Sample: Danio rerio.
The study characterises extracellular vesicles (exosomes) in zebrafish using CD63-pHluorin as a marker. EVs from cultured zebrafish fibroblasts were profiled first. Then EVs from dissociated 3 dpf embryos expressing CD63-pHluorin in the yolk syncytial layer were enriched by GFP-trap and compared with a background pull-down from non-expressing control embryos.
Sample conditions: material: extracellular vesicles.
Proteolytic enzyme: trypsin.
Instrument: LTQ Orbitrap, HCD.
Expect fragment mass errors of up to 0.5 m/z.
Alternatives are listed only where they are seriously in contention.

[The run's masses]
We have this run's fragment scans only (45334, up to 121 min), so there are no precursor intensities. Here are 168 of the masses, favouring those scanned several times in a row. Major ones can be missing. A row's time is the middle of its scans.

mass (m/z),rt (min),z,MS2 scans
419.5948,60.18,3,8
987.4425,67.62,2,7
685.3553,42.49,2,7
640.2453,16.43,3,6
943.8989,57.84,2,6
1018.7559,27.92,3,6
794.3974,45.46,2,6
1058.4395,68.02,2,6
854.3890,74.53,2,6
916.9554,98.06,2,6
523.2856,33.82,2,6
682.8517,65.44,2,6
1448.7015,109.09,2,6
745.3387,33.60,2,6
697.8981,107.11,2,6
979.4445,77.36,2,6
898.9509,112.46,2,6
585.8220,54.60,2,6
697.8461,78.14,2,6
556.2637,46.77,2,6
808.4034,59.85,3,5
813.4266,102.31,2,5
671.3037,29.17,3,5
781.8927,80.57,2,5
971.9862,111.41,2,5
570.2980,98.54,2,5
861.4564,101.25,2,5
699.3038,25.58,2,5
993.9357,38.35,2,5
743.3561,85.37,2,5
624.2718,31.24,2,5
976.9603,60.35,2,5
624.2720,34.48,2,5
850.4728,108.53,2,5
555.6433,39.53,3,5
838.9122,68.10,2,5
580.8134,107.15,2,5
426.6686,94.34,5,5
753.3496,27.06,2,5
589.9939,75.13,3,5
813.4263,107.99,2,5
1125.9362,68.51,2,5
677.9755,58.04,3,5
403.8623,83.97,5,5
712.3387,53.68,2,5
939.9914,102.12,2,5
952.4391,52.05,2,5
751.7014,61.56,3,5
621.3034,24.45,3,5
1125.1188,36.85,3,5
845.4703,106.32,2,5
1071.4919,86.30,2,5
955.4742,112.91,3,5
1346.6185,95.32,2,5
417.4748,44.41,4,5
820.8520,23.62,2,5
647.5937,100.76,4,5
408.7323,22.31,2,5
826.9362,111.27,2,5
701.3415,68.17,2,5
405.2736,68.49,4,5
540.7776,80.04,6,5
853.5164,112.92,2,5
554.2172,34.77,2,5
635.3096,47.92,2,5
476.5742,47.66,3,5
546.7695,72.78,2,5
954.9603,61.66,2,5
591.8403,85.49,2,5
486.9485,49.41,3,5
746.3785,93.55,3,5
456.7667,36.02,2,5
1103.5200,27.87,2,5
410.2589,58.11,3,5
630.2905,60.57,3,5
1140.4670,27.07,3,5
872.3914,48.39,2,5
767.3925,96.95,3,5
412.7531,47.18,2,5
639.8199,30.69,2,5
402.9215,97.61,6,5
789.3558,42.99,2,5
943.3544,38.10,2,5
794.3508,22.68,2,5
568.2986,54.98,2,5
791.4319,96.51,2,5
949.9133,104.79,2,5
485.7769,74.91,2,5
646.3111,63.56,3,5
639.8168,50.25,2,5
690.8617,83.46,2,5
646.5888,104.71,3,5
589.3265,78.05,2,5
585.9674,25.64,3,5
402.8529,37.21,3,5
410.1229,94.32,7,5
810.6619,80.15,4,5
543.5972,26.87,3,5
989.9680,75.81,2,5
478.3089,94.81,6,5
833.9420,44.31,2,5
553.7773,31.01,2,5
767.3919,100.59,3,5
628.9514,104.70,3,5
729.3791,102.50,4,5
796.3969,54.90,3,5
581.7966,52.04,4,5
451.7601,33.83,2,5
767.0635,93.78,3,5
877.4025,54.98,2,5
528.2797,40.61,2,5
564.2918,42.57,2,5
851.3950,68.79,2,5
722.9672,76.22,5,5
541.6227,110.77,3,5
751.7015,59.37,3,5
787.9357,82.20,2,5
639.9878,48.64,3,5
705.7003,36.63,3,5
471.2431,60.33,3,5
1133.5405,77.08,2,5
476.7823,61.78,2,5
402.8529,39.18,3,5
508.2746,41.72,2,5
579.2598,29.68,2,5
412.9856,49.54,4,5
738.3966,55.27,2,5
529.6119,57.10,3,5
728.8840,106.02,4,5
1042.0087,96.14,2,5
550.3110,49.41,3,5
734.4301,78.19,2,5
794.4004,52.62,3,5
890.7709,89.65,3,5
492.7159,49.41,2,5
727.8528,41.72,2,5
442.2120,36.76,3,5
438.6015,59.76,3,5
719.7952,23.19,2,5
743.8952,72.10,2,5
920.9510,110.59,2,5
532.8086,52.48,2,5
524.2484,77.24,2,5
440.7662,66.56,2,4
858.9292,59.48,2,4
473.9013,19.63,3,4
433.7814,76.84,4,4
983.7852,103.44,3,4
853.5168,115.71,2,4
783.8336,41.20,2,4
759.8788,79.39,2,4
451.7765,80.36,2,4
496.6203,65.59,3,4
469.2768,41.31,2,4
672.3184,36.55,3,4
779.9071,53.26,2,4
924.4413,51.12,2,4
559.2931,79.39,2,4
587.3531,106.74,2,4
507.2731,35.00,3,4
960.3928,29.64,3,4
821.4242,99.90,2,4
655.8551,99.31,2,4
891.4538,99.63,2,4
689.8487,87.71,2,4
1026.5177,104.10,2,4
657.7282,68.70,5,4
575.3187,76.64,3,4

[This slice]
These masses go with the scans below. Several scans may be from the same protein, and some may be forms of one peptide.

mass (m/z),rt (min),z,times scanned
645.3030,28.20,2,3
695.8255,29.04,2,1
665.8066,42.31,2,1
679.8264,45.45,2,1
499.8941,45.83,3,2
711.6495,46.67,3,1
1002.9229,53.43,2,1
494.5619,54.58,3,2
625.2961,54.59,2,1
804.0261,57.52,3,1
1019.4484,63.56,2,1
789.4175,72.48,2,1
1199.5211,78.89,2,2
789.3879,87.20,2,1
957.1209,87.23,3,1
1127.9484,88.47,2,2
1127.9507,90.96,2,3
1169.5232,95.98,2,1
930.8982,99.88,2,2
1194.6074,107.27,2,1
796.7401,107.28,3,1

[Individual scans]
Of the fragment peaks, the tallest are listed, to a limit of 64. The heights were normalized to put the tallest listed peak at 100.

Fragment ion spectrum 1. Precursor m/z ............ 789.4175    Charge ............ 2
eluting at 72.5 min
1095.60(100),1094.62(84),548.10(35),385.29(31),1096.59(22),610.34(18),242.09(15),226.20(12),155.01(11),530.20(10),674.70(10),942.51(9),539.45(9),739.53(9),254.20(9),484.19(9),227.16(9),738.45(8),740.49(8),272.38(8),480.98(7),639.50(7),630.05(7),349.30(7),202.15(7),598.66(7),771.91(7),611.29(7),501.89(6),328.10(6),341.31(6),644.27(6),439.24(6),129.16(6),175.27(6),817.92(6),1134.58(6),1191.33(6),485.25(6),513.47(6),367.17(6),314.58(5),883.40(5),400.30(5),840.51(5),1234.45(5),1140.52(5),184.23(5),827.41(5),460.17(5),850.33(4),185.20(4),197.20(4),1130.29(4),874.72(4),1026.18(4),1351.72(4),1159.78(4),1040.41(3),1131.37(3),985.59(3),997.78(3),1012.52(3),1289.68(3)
Possible identities:
1) [+42.0106]-TSPGVPGTTGAPLQPR 99%
Peak labels:
175.27: y1
272.38: y2
400.30: y3
513.47: y4
610.34: y5
738.45: y7
1094.62: y11
548.10: y11 2+
674.70: y14 2+
328.10: b3
385.29: b4
484.19: b5
739.53: b8
840.51: b9
254.20: y2-H2O
367.17: b4-H2O
1289.68: b14-NH3
611.29: y5 isotope

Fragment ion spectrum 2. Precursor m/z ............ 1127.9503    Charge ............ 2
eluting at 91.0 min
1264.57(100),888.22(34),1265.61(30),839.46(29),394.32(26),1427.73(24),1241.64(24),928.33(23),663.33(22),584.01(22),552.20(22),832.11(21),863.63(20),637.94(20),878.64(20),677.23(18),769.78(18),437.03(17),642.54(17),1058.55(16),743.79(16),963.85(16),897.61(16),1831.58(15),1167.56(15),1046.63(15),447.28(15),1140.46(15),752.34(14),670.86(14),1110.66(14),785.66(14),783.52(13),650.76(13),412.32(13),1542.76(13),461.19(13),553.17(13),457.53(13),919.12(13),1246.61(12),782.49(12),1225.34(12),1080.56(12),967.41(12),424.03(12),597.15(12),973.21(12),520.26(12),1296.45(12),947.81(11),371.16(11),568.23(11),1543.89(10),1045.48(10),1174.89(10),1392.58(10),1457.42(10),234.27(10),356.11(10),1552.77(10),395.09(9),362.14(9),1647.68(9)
Possible identities:
1) FEM[+15.9949]C[+57.0215]EDYPSIQAMGWC[+57.0215]SK 99%
Peak labels:
234.27: y2
394.32: y3
839.46: y7
967.41: y8
1080.56: y9
1167.56: y10
1264.57: y11
1427.73: y12
1542.76: y13
1831.58: y15
424.03: b3
584.01: b4
1246.61: y11-H2O
973.21: b7-H2O
1265.61: y11 isotope
1543.89: y13 isotope

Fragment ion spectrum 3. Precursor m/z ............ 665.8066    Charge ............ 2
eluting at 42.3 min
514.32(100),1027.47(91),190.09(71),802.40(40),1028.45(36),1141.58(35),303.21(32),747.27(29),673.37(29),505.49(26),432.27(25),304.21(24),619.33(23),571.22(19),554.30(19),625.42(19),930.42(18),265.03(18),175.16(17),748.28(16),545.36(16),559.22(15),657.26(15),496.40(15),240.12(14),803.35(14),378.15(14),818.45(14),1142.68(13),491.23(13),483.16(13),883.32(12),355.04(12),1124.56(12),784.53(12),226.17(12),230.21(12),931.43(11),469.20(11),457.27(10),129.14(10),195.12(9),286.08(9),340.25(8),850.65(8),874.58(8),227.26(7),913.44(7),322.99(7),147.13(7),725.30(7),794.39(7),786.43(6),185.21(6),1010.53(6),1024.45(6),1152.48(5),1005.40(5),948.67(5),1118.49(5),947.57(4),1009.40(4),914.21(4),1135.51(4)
Possible identities:
1) [+42.0106]-M[+15.9949]NPQEQLEQR 99%
Peak labels:
175.16: y1
303.21: y2
432.27: y3
545.36: y4
673.37: y5
802.40: y6
930.42: y7
1027.47: y8
514.32: y8 2+
1141.58: y9
571.22: y9 2+
190.09: b1
786.43: b6
913.44: y7-NH3
1009.40: y8-H2O
1124.56: y9-NH3
286.08: b2-H2O
803.35: y6 isotope
931.43: y7 isotope
1142.68: y9 isotope

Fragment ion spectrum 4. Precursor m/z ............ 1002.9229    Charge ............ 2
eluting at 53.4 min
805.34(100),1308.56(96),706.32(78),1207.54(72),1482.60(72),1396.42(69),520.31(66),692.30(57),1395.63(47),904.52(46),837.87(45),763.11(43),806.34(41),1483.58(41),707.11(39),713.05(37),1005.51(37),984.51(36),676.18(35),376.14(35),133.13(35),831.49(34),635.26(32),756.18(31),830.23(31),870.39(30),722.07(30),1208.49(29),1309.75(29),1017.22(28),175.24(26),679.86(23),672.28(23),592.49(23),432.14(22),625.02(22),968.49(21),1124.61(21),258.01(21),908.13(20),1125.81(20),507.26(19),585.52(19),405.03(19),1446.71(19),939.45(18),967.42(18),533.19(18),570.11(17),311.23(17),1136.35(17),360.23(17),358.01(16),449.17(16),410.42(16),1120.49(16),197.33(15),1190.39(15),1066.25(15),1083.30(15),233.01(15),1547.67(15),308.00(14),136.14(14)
Possible identities:
1) TNC[+57.0215]FSSTSDTVVADAC[+57.0215]NR 99%
Peak labels:
175.24: y1
449.17: y3
520.31: y4
635.26: y5
706.32: y6
805.34: y7
904.52: y8
1005.51: y9
1120.49: y10
1207.54: y11
1308.56: y12
1395.63: y13
1482.60: y14
376.14: b3
432.14: y3-NH3
358.01: b3-H2O
806.34: y7 isotope
1208.49: y11 isotope
1309.75: y12 isotope
1483.58: y14 isotope

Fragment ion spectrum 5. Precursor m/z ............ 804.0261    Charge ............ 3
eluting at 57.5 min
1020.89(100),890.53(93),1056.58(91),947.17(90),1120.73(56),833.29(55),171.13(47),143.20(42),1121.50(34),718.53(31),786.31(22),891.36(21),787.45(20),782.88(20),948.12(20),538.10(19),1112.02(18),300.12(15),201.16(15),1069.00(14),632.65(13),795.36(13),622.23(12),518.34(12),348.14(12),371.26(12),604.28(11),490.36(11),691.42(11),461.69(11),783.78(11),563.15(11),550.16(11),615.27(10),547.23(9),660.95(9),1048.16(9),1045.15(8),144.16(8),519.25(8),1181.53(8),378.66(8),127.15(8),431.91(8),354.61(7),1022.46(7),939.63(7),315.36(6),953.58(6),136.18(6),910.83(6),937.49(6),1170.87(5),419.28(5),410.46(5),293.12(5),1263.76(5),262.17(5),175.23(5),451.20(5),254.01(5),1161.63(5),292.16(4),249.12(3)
Possible identities:
1) AVEAFIDTQGDEAEEEERESR 99%
Peak labels:
175.23: y1
262.17: y2
547.23: y4
1263.76: y10
632.65: y10 2+
718.53: y12 2+
833.29: y14 2+
890.53: y15 2+
947.17: y16 2+
1020.89: y17 2+
1120.73: y19 2+
171.13: b2
300.12: b3
371.26: b4
518.34: b5
143.20: a2
490.36: a5

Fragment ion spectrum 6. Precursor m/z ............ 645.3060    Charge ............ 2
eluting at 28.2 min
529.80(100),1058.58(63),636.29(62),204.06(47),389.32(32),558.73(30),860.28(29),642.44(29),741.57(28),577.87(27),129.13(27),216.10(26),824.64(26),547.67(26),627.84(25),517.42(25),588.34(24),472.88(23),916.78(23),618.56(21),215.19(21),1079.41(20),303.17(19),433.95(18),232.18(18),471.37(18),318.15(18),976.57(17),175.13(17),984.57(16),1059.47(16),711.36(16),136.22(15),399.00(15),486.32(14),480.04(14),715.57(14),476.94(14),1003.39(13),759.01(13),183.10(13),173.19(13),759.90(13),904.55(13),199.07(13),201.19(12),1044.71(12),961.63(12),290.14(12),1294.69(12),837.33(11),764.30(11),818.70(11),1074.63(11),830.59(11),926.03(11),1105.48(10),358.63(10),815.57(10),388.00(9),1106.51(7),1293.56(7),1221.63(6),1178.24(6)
Possible identities:
1) C[+57.0215]APGYVGNPQAR 99%
Peak labels:
175.13: y1
471.37: y4
642.44: y6
741.57: y7
904.55: y8
961.63: y9
1058.58: y10
529.80: y10 2+
232.18: b2
204.06: a2
636.29: parent-H2O 2+
136.22: immonium Y
1059.47: y10 isotope

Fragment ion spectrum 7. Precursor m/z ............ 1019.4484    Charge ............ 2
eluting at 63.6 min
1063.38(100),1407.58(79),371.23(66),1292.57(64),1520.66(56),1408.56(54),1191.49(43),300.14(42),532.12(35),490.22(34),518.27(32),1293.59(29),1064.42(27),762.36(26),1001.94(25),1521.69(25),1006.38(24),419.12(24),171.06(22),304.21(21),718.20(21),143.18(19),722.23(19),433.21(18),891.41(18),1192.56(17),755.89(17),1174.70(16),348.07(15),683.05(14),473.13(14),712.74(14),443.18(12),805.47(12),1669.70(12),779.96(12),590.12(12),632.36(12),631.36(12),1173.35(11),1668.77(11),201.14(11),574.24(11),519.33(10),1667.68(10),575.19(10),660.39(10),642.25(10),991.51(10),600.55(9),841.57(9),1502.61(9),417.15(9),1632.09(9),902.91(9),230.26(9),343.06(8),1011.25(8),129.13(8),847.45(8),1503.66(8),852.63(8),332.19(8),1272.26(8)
Relative to scan 5, this peptide measures about 372.17 Da lighter. Recurring here: that scan's b2, b3, b4 and b5. Shifted by that mass, divided by the ion's charge: that scan's y10 to 891.41 (y7 here), y12 2+ to 532.12 (y9 2+ here).
Possible identities:
1) AVEAFIDTQGDEAEEEER 99%
Peak labels:
304.21: y2
433.21: y3
762.36: y6
891.41: y7
1006.38: y8
1063.38: y9
532.12: y9 2+
1191.49: y10
1292.57: y11
1407.58: y12
1520.66: y13
1667.68: y14
171.06: b2
300.14: b3
371.23: b4
518.27: b5
631.36: b6
847.45: b8
1502.61: y13-H2O
143.18: a2
490.22: a5
519.33: b5 isotope
1064.42: y9 isotope
1192.56: y10 isotope
1293.59: y11 isotope
1408.56: y12 isotope
1521.69: y13 isotope
1668.77: y14 isotope

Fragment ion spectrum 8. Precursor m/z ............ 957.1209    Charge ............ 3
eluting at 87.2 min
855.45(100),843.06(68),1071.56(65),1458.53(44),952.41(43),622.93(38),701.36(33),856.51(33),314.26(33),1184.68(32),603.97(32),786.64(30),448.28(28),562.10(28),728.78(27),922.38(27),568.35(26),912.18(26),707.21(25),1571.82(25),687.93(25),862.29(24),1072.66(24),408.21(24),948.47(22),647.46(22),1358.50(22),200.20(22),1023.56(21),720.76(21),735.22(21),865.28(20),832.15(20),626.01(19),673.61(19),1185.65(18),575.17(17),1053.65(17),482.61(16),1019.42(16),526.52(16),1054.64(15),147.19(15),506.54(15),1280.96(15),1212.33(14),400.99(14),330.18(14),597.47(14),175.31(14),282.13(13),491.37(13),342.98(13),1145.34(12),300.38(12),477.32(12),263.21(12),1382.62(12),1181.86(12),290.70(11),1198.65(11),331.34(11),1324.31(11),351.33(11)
Possible identities: unidentified

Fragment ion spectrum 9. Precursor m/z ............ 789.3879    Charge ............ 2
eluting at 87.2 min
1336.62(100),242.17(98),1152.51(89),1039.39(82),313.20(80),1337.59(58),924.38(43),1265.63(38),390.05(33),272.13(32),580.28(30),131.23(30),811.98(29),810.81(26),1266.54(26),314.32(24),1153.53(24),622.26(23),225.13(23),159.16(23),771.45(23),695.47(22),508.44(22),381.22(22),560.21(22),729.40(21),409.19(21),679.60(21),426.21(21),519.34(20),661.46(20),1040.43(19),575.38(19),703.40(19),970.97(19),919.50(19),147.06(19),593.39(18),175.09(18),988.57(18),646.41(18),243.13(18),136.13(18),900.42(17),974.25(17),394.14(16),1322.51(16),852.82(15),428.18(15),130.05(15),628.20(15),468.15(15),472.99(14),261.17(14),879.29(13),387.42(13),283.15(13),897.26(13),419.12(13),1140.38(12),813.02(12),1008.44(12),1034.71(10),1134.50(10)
Possible identities:
1) LQALLDFEEEGGEK 99%
Peak labels:
147.06: y1
390.05: y4
519.34: y5
924.38: y8
1039.39: y9
1152.51: y10
1265.63: y11
1336.62: y12
242.17: b2
313.20: b3
426.21: b4
130.05: y1-NH3
1134.50: y10-H2O
225.13: b2-NH3
409.19: b4-NH3
1040.43: y9 isotope
1153.53: y10 isotope
1266.54: y11 isotope
1337.59: y12 isotope

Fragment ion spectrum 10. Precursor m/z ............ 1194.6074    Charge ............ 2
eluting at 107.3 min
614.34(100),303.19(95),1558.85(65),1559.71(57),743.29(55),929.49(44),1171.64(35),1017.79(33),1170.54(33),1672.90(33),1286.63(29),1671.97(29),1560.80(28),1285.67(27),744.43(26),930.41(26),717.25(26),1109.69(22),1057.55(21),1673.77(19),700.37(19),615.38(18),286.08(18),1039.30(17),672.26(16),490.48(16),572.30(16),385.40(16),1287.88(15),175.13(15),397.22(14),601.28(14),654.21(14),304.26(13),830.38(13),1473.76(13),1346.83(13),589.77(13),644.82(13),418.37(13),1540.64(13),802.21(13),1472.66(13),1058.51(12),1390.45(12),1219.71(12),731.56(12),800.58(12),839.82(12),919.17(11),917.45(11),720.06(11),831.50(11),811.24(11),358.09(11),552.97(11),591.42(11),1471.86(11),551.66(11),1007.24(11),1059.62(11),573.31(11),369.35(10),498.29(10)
Possible identities:
1) FGQN[+0.9840]GLVISSVDIQSVEPVDQR 90%
2) FGQ[+0.9840]NGLVISSVDIQSVEPVDQR 5%
Peak labels (best match):
175.13: y1
303.19: y2
418.37: y3
614.34: y5
743.29: y6
929.49: y8
1057.55: y9
1170.54: y10
1285.67: y11
1471.86: y13
1558.85: y14
1671.97: y15
717.25: b7
830.38: b8
917.45: b9
286.08: y2-NH3
601.28: b6-NH3
700.37: b7-NH3
615.38: y5 isotope
744.43: y6 isotope
930.41: y8 isotope
1058.51: y9 isotope
1559.71: y14 isotope
1672.90: y15 isotope

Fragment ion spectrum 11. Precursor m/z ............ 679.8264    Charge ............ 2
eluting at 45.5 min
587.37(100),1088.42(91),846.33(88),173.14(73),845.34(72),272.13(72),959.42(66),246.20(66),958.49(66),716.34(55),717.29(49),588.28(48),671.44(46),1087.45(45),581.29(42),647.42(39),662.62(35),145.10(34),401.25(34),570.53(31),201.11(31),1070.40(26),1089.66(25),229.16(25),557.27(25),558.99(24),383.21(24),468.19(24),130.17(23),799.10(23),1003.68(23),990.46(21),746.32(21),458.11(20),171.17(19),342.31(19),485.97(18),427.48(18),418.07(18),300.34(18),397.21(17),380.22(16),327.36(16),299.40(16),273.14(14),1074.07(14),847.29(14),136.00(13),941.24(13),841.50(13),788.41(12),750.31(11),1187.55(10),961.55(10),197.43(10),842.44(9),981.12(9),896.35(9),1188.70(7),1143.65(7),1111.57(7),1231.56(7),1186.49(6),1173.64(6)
Possible identities:
1) TAVELEEPEDAR 99%
Peak labels:
246.20: y2
587.37: y5
716.34: y6
845.34: y7
958.49: y8
1087.45: y9
1186.49: y10
173.14: b2
272.13: b3
401.25: b4
229.16: y2-NH3
383.21: b4-H2O
145.10: a2
841.50: a8
588.28: y5 isotope

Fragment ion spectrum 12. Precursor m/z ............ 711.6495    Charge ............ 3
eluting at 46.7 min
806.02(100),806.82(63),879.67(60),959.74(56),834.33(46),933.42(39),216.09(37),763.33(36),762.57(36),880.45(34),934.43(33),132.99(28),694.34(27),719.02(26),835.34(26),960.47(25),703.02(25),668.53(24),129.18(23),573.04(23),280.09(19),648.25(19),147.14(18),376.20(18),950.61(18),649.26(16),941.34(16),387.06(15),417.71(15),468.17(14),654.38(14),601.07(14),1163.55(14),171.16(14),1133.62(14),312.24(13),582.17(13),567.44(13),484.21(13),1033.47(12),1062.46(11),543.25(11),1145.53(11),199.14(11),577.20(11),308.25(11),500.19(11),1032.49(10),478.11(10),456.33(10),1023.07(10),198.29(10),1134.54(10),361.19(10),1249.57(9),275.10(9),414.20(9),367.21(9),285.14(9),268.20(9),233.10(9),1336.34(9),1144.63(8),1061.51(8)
Relative to scan 4, this peptide measures about 128.10 Da heavier. The peaks in common include that scan's b3. Moved by the same mass: scan 4's y3 to 577.20 (y4 here), y4 to 648.25 (y5 here), y5 to 763.33 (y6 here), y6 to 834.33 (y7 here), y7 to 933.42 (y8 here).
Possible identities:
1) TNC[+57.0215]FSSTSDTVVADAC[+57.0215]NRK 99%
Peak labels:
147.14: y1
577.20: y4
648.25: y5
763.33: y6
834.33: y7
417.71: y7 2+
933.42: y8
1032.49: y9
1133.62: y10
567.44: y10 2+
668.53: y12 2+
719.02: y13 2+
762.57: y14 2+
806.02: y15 2+
879.67: y16 2+
959.74: y17 2+
216.09: b2
376.20: b3
601.07: b11 2+
285.14: y2-H2O
199.14: b2-NH3
582.17: a5
835.34: y7 isotope
1134.54: y10 isotope

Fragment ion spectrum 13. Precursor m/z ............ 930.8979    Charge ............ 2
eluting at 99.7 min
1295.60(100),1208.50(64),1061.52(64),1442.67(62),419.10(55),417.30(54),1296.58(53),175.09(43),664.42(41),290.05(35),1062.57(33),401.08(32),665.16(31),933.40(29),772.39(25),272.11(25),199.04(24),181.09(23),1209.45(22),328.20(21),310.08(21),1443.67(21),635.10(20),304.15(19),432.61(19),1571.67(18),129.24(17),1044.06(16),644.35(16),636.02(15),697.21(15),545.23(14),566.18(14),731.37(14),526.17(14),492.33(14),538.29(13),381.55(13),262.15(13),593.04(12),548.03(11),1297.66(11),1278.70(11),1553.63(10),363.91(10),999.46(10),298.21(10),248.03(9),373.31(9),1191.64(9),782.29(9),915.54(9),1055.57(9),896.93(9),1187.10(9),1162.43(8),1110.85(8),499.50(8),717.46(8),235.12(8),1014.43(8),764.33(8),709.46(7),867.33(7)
Possible identities:
1) [+42.0106]-SC[+57.0215]EFSFEC[+57.0215]QNILER 85%
Peak labels:
175.09: y1
304.15: y2
417.30: y3
644.35: y5
772.39: y6
1061.52: y8
1208.50: y9
1295.60: y10
1442.67: y11
1571.67: y12
290.05: b2
419.10: b3
566.18: b4
1553.63: y12-H2O
272.11: b2-H2O
401.08: b3-H2O
548.03: b4-H2O
635.10: b5-H2O
782.29: b6-H2O
262.15: a2
1062.57: y8 isotope
1209.45: y9 isotope
1296.58: y10 isotope
1443.67: y11 isotope

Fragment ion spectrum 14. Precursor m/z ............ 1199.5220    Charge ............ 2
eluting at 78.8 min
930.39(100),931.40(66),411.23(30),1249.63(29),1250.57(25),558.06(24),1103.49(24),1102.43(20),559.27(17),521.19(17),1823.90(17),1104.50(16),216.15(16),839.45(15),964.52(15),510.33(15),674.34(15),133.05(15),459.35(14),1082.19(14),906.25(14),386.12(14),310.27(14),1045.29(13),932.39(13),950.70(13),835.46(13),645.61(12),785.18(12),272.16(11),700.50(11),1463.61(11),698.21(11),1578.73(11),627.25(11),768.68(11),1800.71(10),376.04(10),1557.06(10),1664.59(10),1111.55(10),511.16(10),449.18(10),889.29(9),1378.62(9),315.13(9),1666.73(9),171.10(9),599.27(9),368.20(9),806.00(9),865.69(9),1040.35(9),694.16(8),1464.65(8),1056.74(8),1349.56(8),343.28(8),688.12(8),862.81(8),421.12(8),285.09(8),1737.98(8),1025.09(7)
Possible identities:
1) NTC[+57.0215]TVSASNDVFGDPC[+57.0215]YVTYK 99%
Peak labels:
310.27: y2
411.23: y3
510.33: y4
930.39: y7
1045.29: y8
1102.43: y9
1249.63: y10
1463.61: y12
1664.59: y14
216.15: b2
376.04: b3
459.35: b4-H2O
558.06: b5-H2O
449.18: a4
931.40: y7 isotope
1250.57: y10 isotope
1464.65: y12 isotope

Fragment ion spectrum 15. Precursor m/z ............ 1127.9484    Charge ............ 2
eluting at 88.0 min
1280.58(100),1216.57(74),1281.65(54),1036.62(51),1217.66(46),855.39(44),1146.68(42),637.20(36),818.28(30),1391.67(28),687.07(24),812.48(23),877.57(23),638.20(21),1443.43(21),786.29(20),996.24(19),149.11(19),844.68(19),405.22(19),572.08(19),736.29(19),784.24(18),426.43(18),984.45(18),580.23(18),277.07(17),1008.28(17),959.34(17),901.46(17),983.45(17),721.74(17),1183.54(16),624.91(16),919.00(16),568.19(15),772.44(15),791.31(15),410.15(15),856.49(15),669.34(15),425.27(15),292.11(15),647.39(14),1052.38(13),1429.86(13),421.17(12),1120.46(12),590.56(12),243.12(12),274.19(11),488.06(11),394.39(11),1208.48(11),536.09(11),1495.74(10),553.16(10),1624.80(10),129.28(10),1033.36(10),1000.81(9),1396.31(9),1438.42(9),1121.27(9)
Possible identities:
1) FEMC[+57.0215]EDYPSIQAM[+15.9949]GWC[+57.0215]SK 99%
Peak labels:
394.39: y3
580.23: y4
637.20: y5
784.24: y6
855.39: y7
983.45: y8
1183.54: y10
1280.58: y11
1443.43: y12
844.68: y14 2+
277.07: b2
568.19: b4
812.48: b6
669.34: a5
856.49: y7 isotope
1281.65: y11 isotope

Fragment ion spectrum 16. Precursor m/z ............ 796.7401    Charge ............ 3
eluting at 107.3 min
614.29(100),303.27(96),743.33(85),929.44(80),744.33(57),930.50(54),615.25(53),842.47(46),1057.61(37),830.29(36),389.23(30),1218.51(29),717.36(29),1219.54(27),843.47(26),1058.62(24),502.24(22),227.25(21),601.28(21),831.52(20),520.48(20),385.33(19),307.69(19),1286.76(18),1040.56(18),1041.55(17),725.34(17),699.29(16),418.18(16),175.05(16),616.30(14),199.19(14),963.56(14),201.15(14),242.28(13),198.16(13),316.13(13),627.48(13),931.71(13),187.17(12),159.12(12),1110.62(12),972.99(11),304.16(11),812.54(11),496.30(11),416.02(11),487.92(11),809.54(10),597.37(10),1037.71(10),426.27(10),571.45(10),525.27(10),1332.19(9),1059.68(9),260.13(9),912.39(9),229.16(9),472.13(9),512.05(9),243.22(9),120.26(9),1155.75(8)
Same neutral mass as scan 10, in a different charge state and at about the same time. Recurring here: that scan's b8, y1, y2, y3, y5, y6, y8 and y9.
Possible identities:
1) FGQN[+0.9840]GLVISSVDIQSVEPVDQR 80%
2) FGQ[+0.9840]NGLVISSVDIQSVEPVDQR 15%
Peak labels (best match):
175.05: y1
303.27: y2
418.18: y3
614.29: y5
307.69: y5 2+
743.33: y6
842.47: y7
929.44: y8
1057.61: y9
717.36: b7
830.29: b8
1218.51: b12
725.34: y6-H2O
912.39: y8-NH3
1040.56: y9-NH3
316.13: b3-NH3
699.29: b7-H2O
615.25: y5 isotope
843.47: y7 isotope
930.50: y8 isotope
1058.62: y9 isotope
1219.54: b12 isotope

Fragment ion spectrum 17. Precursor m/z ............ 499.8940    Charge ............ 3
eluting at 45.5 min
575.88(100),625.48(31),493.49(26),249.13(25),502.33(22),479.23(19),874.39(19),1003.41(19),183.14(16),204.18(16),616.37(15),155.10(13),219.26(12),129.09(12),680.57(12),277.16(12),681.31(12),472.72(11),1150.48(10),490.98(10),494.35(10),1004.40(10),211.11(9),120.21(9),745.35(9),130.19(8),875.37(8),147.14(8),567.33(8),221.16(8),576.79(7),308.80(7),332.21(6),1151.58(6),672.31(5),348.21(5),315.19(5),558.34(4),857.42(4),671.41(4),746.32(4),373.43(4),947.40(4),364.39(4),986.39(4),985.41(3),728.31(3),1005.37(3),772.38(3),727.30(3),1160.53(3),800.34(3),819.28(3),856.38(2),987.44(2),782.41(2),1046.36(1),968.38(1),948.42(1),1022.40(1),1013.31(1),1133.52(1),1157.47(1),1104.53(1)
Possible identities:
1) M[+15.9949]TVFEEEHFQGK 99%
Peak labels:
147.14: y1
204.18: y2
332.21: y3
479.23: y4
616.37: y5
308.80: y5 2+
745.35: y6
373.43: y6 2+
874.39: y7
1003.41: y8
502.33: y8 2+
1150.48: y9
575.88: y9 2+
625.48: y10 2+
249.13: b2
348.21: b3
129.09: y1-H2O
315.19: y3-NH3
727.30: y6-H2O
728.31: y6-NH3
856.38: y7-H2O
857.42: y7-NH3
985.41: y8-H2O
986.39: y8-NH3
221.16: a2
120.21: immonium F
746.32: y6 isotope
875.37: y7 isotope
987.44: y8-NH3 isotope
1004.40: y8 isotope
1151.58: y9 isotope

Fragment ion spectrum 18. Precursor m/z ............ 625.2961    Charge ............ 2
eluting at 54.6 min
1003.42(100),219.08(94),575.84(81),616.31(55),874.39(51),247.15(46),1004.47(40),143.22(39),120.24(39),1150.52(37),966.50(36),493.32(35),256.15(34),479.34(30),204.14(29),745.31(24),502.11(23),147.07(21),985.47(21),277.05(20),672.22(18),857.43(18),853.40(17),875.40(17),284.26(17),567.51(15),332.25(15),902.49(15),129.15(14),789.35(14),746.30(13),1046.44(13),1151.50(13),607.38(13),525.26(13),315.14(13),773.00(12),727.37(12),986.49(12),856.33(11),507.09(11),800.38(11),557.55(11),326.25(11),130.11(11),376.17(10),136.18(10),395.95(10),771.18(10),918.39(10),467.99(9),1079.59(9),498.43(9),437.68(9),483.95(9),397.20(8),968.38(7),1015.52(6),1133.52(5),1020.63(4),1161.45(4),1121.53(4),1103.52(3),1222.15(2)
Compared with scan 17, the neutral mass is about 248.08 Da lighter. Recurring here: that scan's y2, y3, y4, y6, y7, y8, y9 and y9 2+.
Possible identities:
1) VFEEEHFQGK 99%
Peak labels:
147.07: y1
204.14: y2
332.25: y3
479.34: y4
745.31: y6
874.39: y7
437.68: y7 2+
1003.42: y8
1150.52: y9
575.84: y9 2+
247.15: b2
376.17: b3
771.18: b6
918.39: b7
1046.44: b8
1103.52: b9
129.15: y1-H2O
315.14: y3-NH3
727.37: y6-H2O
985.47: y8-H2O
493.32: y8-H2O 2+
1133.52: y9-NH3
219.08: a2
120.24: immonium F
746.30: y6 isotope
875.40: y7 isotope
986.49: y8-H2O isotope
1004.47: y8 isotope
1151.50: y9 isotope

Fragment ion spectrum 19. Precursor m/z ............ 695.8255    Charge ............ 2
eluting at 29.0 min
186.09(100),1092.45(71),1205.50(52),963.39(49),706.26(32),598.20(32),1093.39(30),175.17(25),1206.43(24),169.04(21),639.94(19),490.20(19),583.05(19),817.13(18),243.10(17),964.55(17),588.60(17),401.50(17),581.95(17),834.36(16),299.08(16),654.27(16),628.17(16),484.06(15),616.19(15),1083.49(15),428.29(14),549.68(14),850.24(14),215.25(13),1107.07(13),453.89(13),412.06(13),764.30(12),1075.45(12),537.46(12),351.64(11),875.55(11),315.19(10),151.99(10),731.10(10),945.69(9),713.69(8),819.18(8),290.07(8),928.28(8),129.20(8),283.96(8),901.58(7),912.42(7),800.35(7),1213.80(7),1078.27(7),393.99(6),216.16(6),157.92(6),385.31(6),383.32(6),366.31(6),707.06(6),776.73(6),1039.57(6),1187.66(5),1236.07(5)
Possible identities:
1) GQIEEQSESIDR 99%
Peak labels:
175.17: y1
290.07: y2
490.20: y4
706.26: y6
834.36: y7
963.39: y8
1092.45: y9
1205.50: y10
186.09: b2
299.08: b3
428.29: b4
385.31: y3-H2O
1075.45: y9-NH3
1187.66: y10-H2O
169.04: b2-NH3
1083.49: b10-H2O
964.55: y8 isotope
1093.39: y9 isotope
1206.43: y10 isotope

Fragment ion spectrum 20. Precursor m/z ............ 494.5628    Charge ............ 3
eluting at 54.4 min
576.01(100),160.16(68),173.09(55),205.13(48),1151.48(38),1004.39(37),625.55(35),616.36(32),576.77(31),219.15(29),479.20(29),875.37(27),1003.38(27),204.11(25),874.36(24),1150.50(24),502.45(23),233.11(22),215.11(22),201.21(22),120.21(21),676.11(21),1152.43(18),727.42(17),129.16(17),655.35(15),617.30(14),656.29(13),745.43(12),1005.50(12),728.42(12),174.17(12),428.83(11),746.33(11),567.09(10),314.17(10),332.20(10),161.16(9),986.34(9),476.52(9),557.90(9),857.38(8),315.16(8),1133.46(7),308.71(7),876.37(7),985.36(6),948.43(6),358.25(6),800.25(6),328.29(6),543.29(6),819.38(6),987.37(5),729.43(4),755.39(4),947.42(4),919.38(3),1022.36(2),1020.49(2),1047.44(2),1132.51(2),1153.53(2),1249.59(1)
Compared with scan 17, this peptide measures about 15.99 Da lighter. Shared peaks include that scan's y2, y3, y5, y5 2+, y6, y7 and y10 2+. Shifted by that mass: that scan's b2 to 233.11.
Possible identities:
1) MTVFEEEHFQGK 99%
Peak labels:
204.11: y2
332.20: y3
616.36: y5
308.71: y5 2+
745.43: y6
874.36: y7
1249.59: y10
625.55: y10 2+
676.11: y11 2+
233.11: b2
129.16: y1-H2O
857.38: y7-NH3
428.83: y7-H2O 2+
1133.46: y9-NH3
215.11: b2-H2O
205.13: a2
314.17: b3-H2O or y3-H2O
479.20: y4 or b4
502.45: y8 2+ or b8 2+
576.01: y9 2+ or b9 2+
1003.38: y8 or b8
1150.50: y9 or b9
617.30: y5 isotope

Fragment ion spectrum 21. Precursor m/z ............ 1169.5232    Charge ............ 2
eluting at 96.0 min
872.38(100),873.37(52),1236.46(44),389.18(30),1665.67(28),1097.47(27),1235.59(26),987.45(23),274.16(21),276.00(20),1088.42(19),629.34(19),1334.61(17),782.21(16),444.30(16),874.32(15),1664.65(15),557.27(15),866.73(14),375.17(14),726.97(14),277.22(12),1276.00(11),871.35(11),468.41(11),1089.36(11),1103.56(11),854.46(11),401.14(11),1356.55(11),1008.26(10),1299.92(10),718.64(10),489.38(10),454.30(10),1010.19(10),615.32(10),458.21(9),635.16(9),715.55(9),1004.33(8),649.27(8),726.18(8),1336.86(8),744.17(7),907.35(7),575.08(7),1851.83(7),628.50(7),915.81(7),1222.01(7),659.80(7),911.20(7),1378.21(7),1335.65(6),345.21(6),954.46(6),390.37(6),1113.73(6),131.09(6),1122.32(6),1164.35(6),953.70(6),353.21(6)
Possible identities:
1) IC[+57.0215]DVSVSNEVFTDPC[+57.0215]FGTYK 99%
Peak labels:
468.41: y4
615.32: y5
872.38: y7
1088.42: y9
1235.59: y10
1334.61: y11
1664.65: y14
274.16: b2
389.18: b3
1004.33: b9
1103.56: b10
854.46: y7-H2O
557.27: b5-H2O
987.45: y8 or b9-NH3
390.37: b3 isotope
873.37: y7 isotope
1089.36: y9 isotope
1335.65: y11 isotope

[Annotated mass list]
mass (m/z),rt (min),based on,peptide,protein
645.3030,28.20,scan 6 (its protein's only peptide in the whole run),C[+57.0215]APGYVGNPQAR,hspg2 (rests on one peptide)
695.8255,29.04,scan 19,GQIEEQSESIDR,prpf6
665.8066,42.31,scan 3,[+42.0106]-M[+15.9949]NPQEQLEQR,cryba2b
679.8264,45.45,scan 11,TAVELEEPEDAR,prpf6
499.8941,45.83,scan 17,M[+15.9949]TVFEEEHFQGK,cryba2b
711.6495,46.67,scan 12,TNC[+57.0215]FSSTSDTVVADAC[+57.0215]NRK,Uncharacterized protein LOC449685 precursor (Q1RM63)
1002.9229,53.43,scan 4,TNC[+57.0215]FSSTSDTVVADAC[+57.0215]NR,Uncharacterized protein LOC449685 precursor (Q1RM63)
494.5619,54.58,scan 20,MTVFEEEHFQGK,cryba2b
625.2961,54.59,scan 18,VFEEEHFQGK,cryba2b
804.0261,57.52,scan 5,AVEAFIDTQGDEAEEEERESR,mvp
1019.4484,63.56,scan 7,AVEAFIDTQGDEAEEEER,mvp
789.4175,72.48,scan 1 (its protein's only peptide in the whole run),[+42.0106]-TSPGVPGTTGAPLQPR,hcfc1a (rests on one peptide)
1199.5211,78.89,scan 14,NTC[+57.0215]TVSASNDVFGDPC[+57.0215]YVTYK,Uncharacterized protein LOC449685 precursor (Q1RM63)
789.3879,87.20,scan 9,LQALLDFEEEGGEK,mvp
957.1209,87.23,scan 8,unlabelled,-
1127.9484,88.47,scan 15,FEMC[+57.0215]EDYPSIQAM[+15.9949]GWC[+57.0215]SK,cryba2b
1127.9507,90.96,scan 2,FEM[+15.9949]C[+57.0215]EDYPSIQAMGWC[+57.0215]SK,cryba2b
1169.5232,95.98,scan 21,IC[+57.0215]DVSVSNEVFTDPC[+57.0215]FGTYK,Uncharacterized protein LOC449685 precursor (Q1RM63)
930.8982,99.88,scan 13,[+42.0106]-SC[+57.0215]EFSFEC[+57.0215]QNILER,cryba2b
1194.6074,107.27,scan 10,FGQN[+0.9840]GLVISSVDIQSVEPVDQR (site uncertain),mvp
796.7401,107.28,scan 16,FGQN[+0.9840]GLVISSVDIQSVEPVDQR (site uncertain),mvp

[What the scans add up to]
- Scans 2, 3, 13, 15, 17, 18 and 20: 5 peptides of Beta-crystallin A2 (cryba2b, Q45FX9). These scans cover residues 1-10, 15-40 and 121-138 of its 197 residues.
- Scans 4, 12, 14 and 21: 4 peptides of Uncharacterized protein LOC449685 precursor (im:6908808, Q1RM63). These scans cover residues 88-107 and 168-207 of its 222 residues.
- Scans 5, 7, 9, 10 and 16: 4 peptides of Major vault protein (mvp, Q6P3L0). These scans cover residues 127-140, 340-360 and 632-653 of its 863 residues.
- Scans 11 and 19: 2 peptides of Pre-mRNA-processing factor 6 (prpf6, A0A2R8PWG5). These scans cover residues 442-453 and 749-760 of its 974 residues.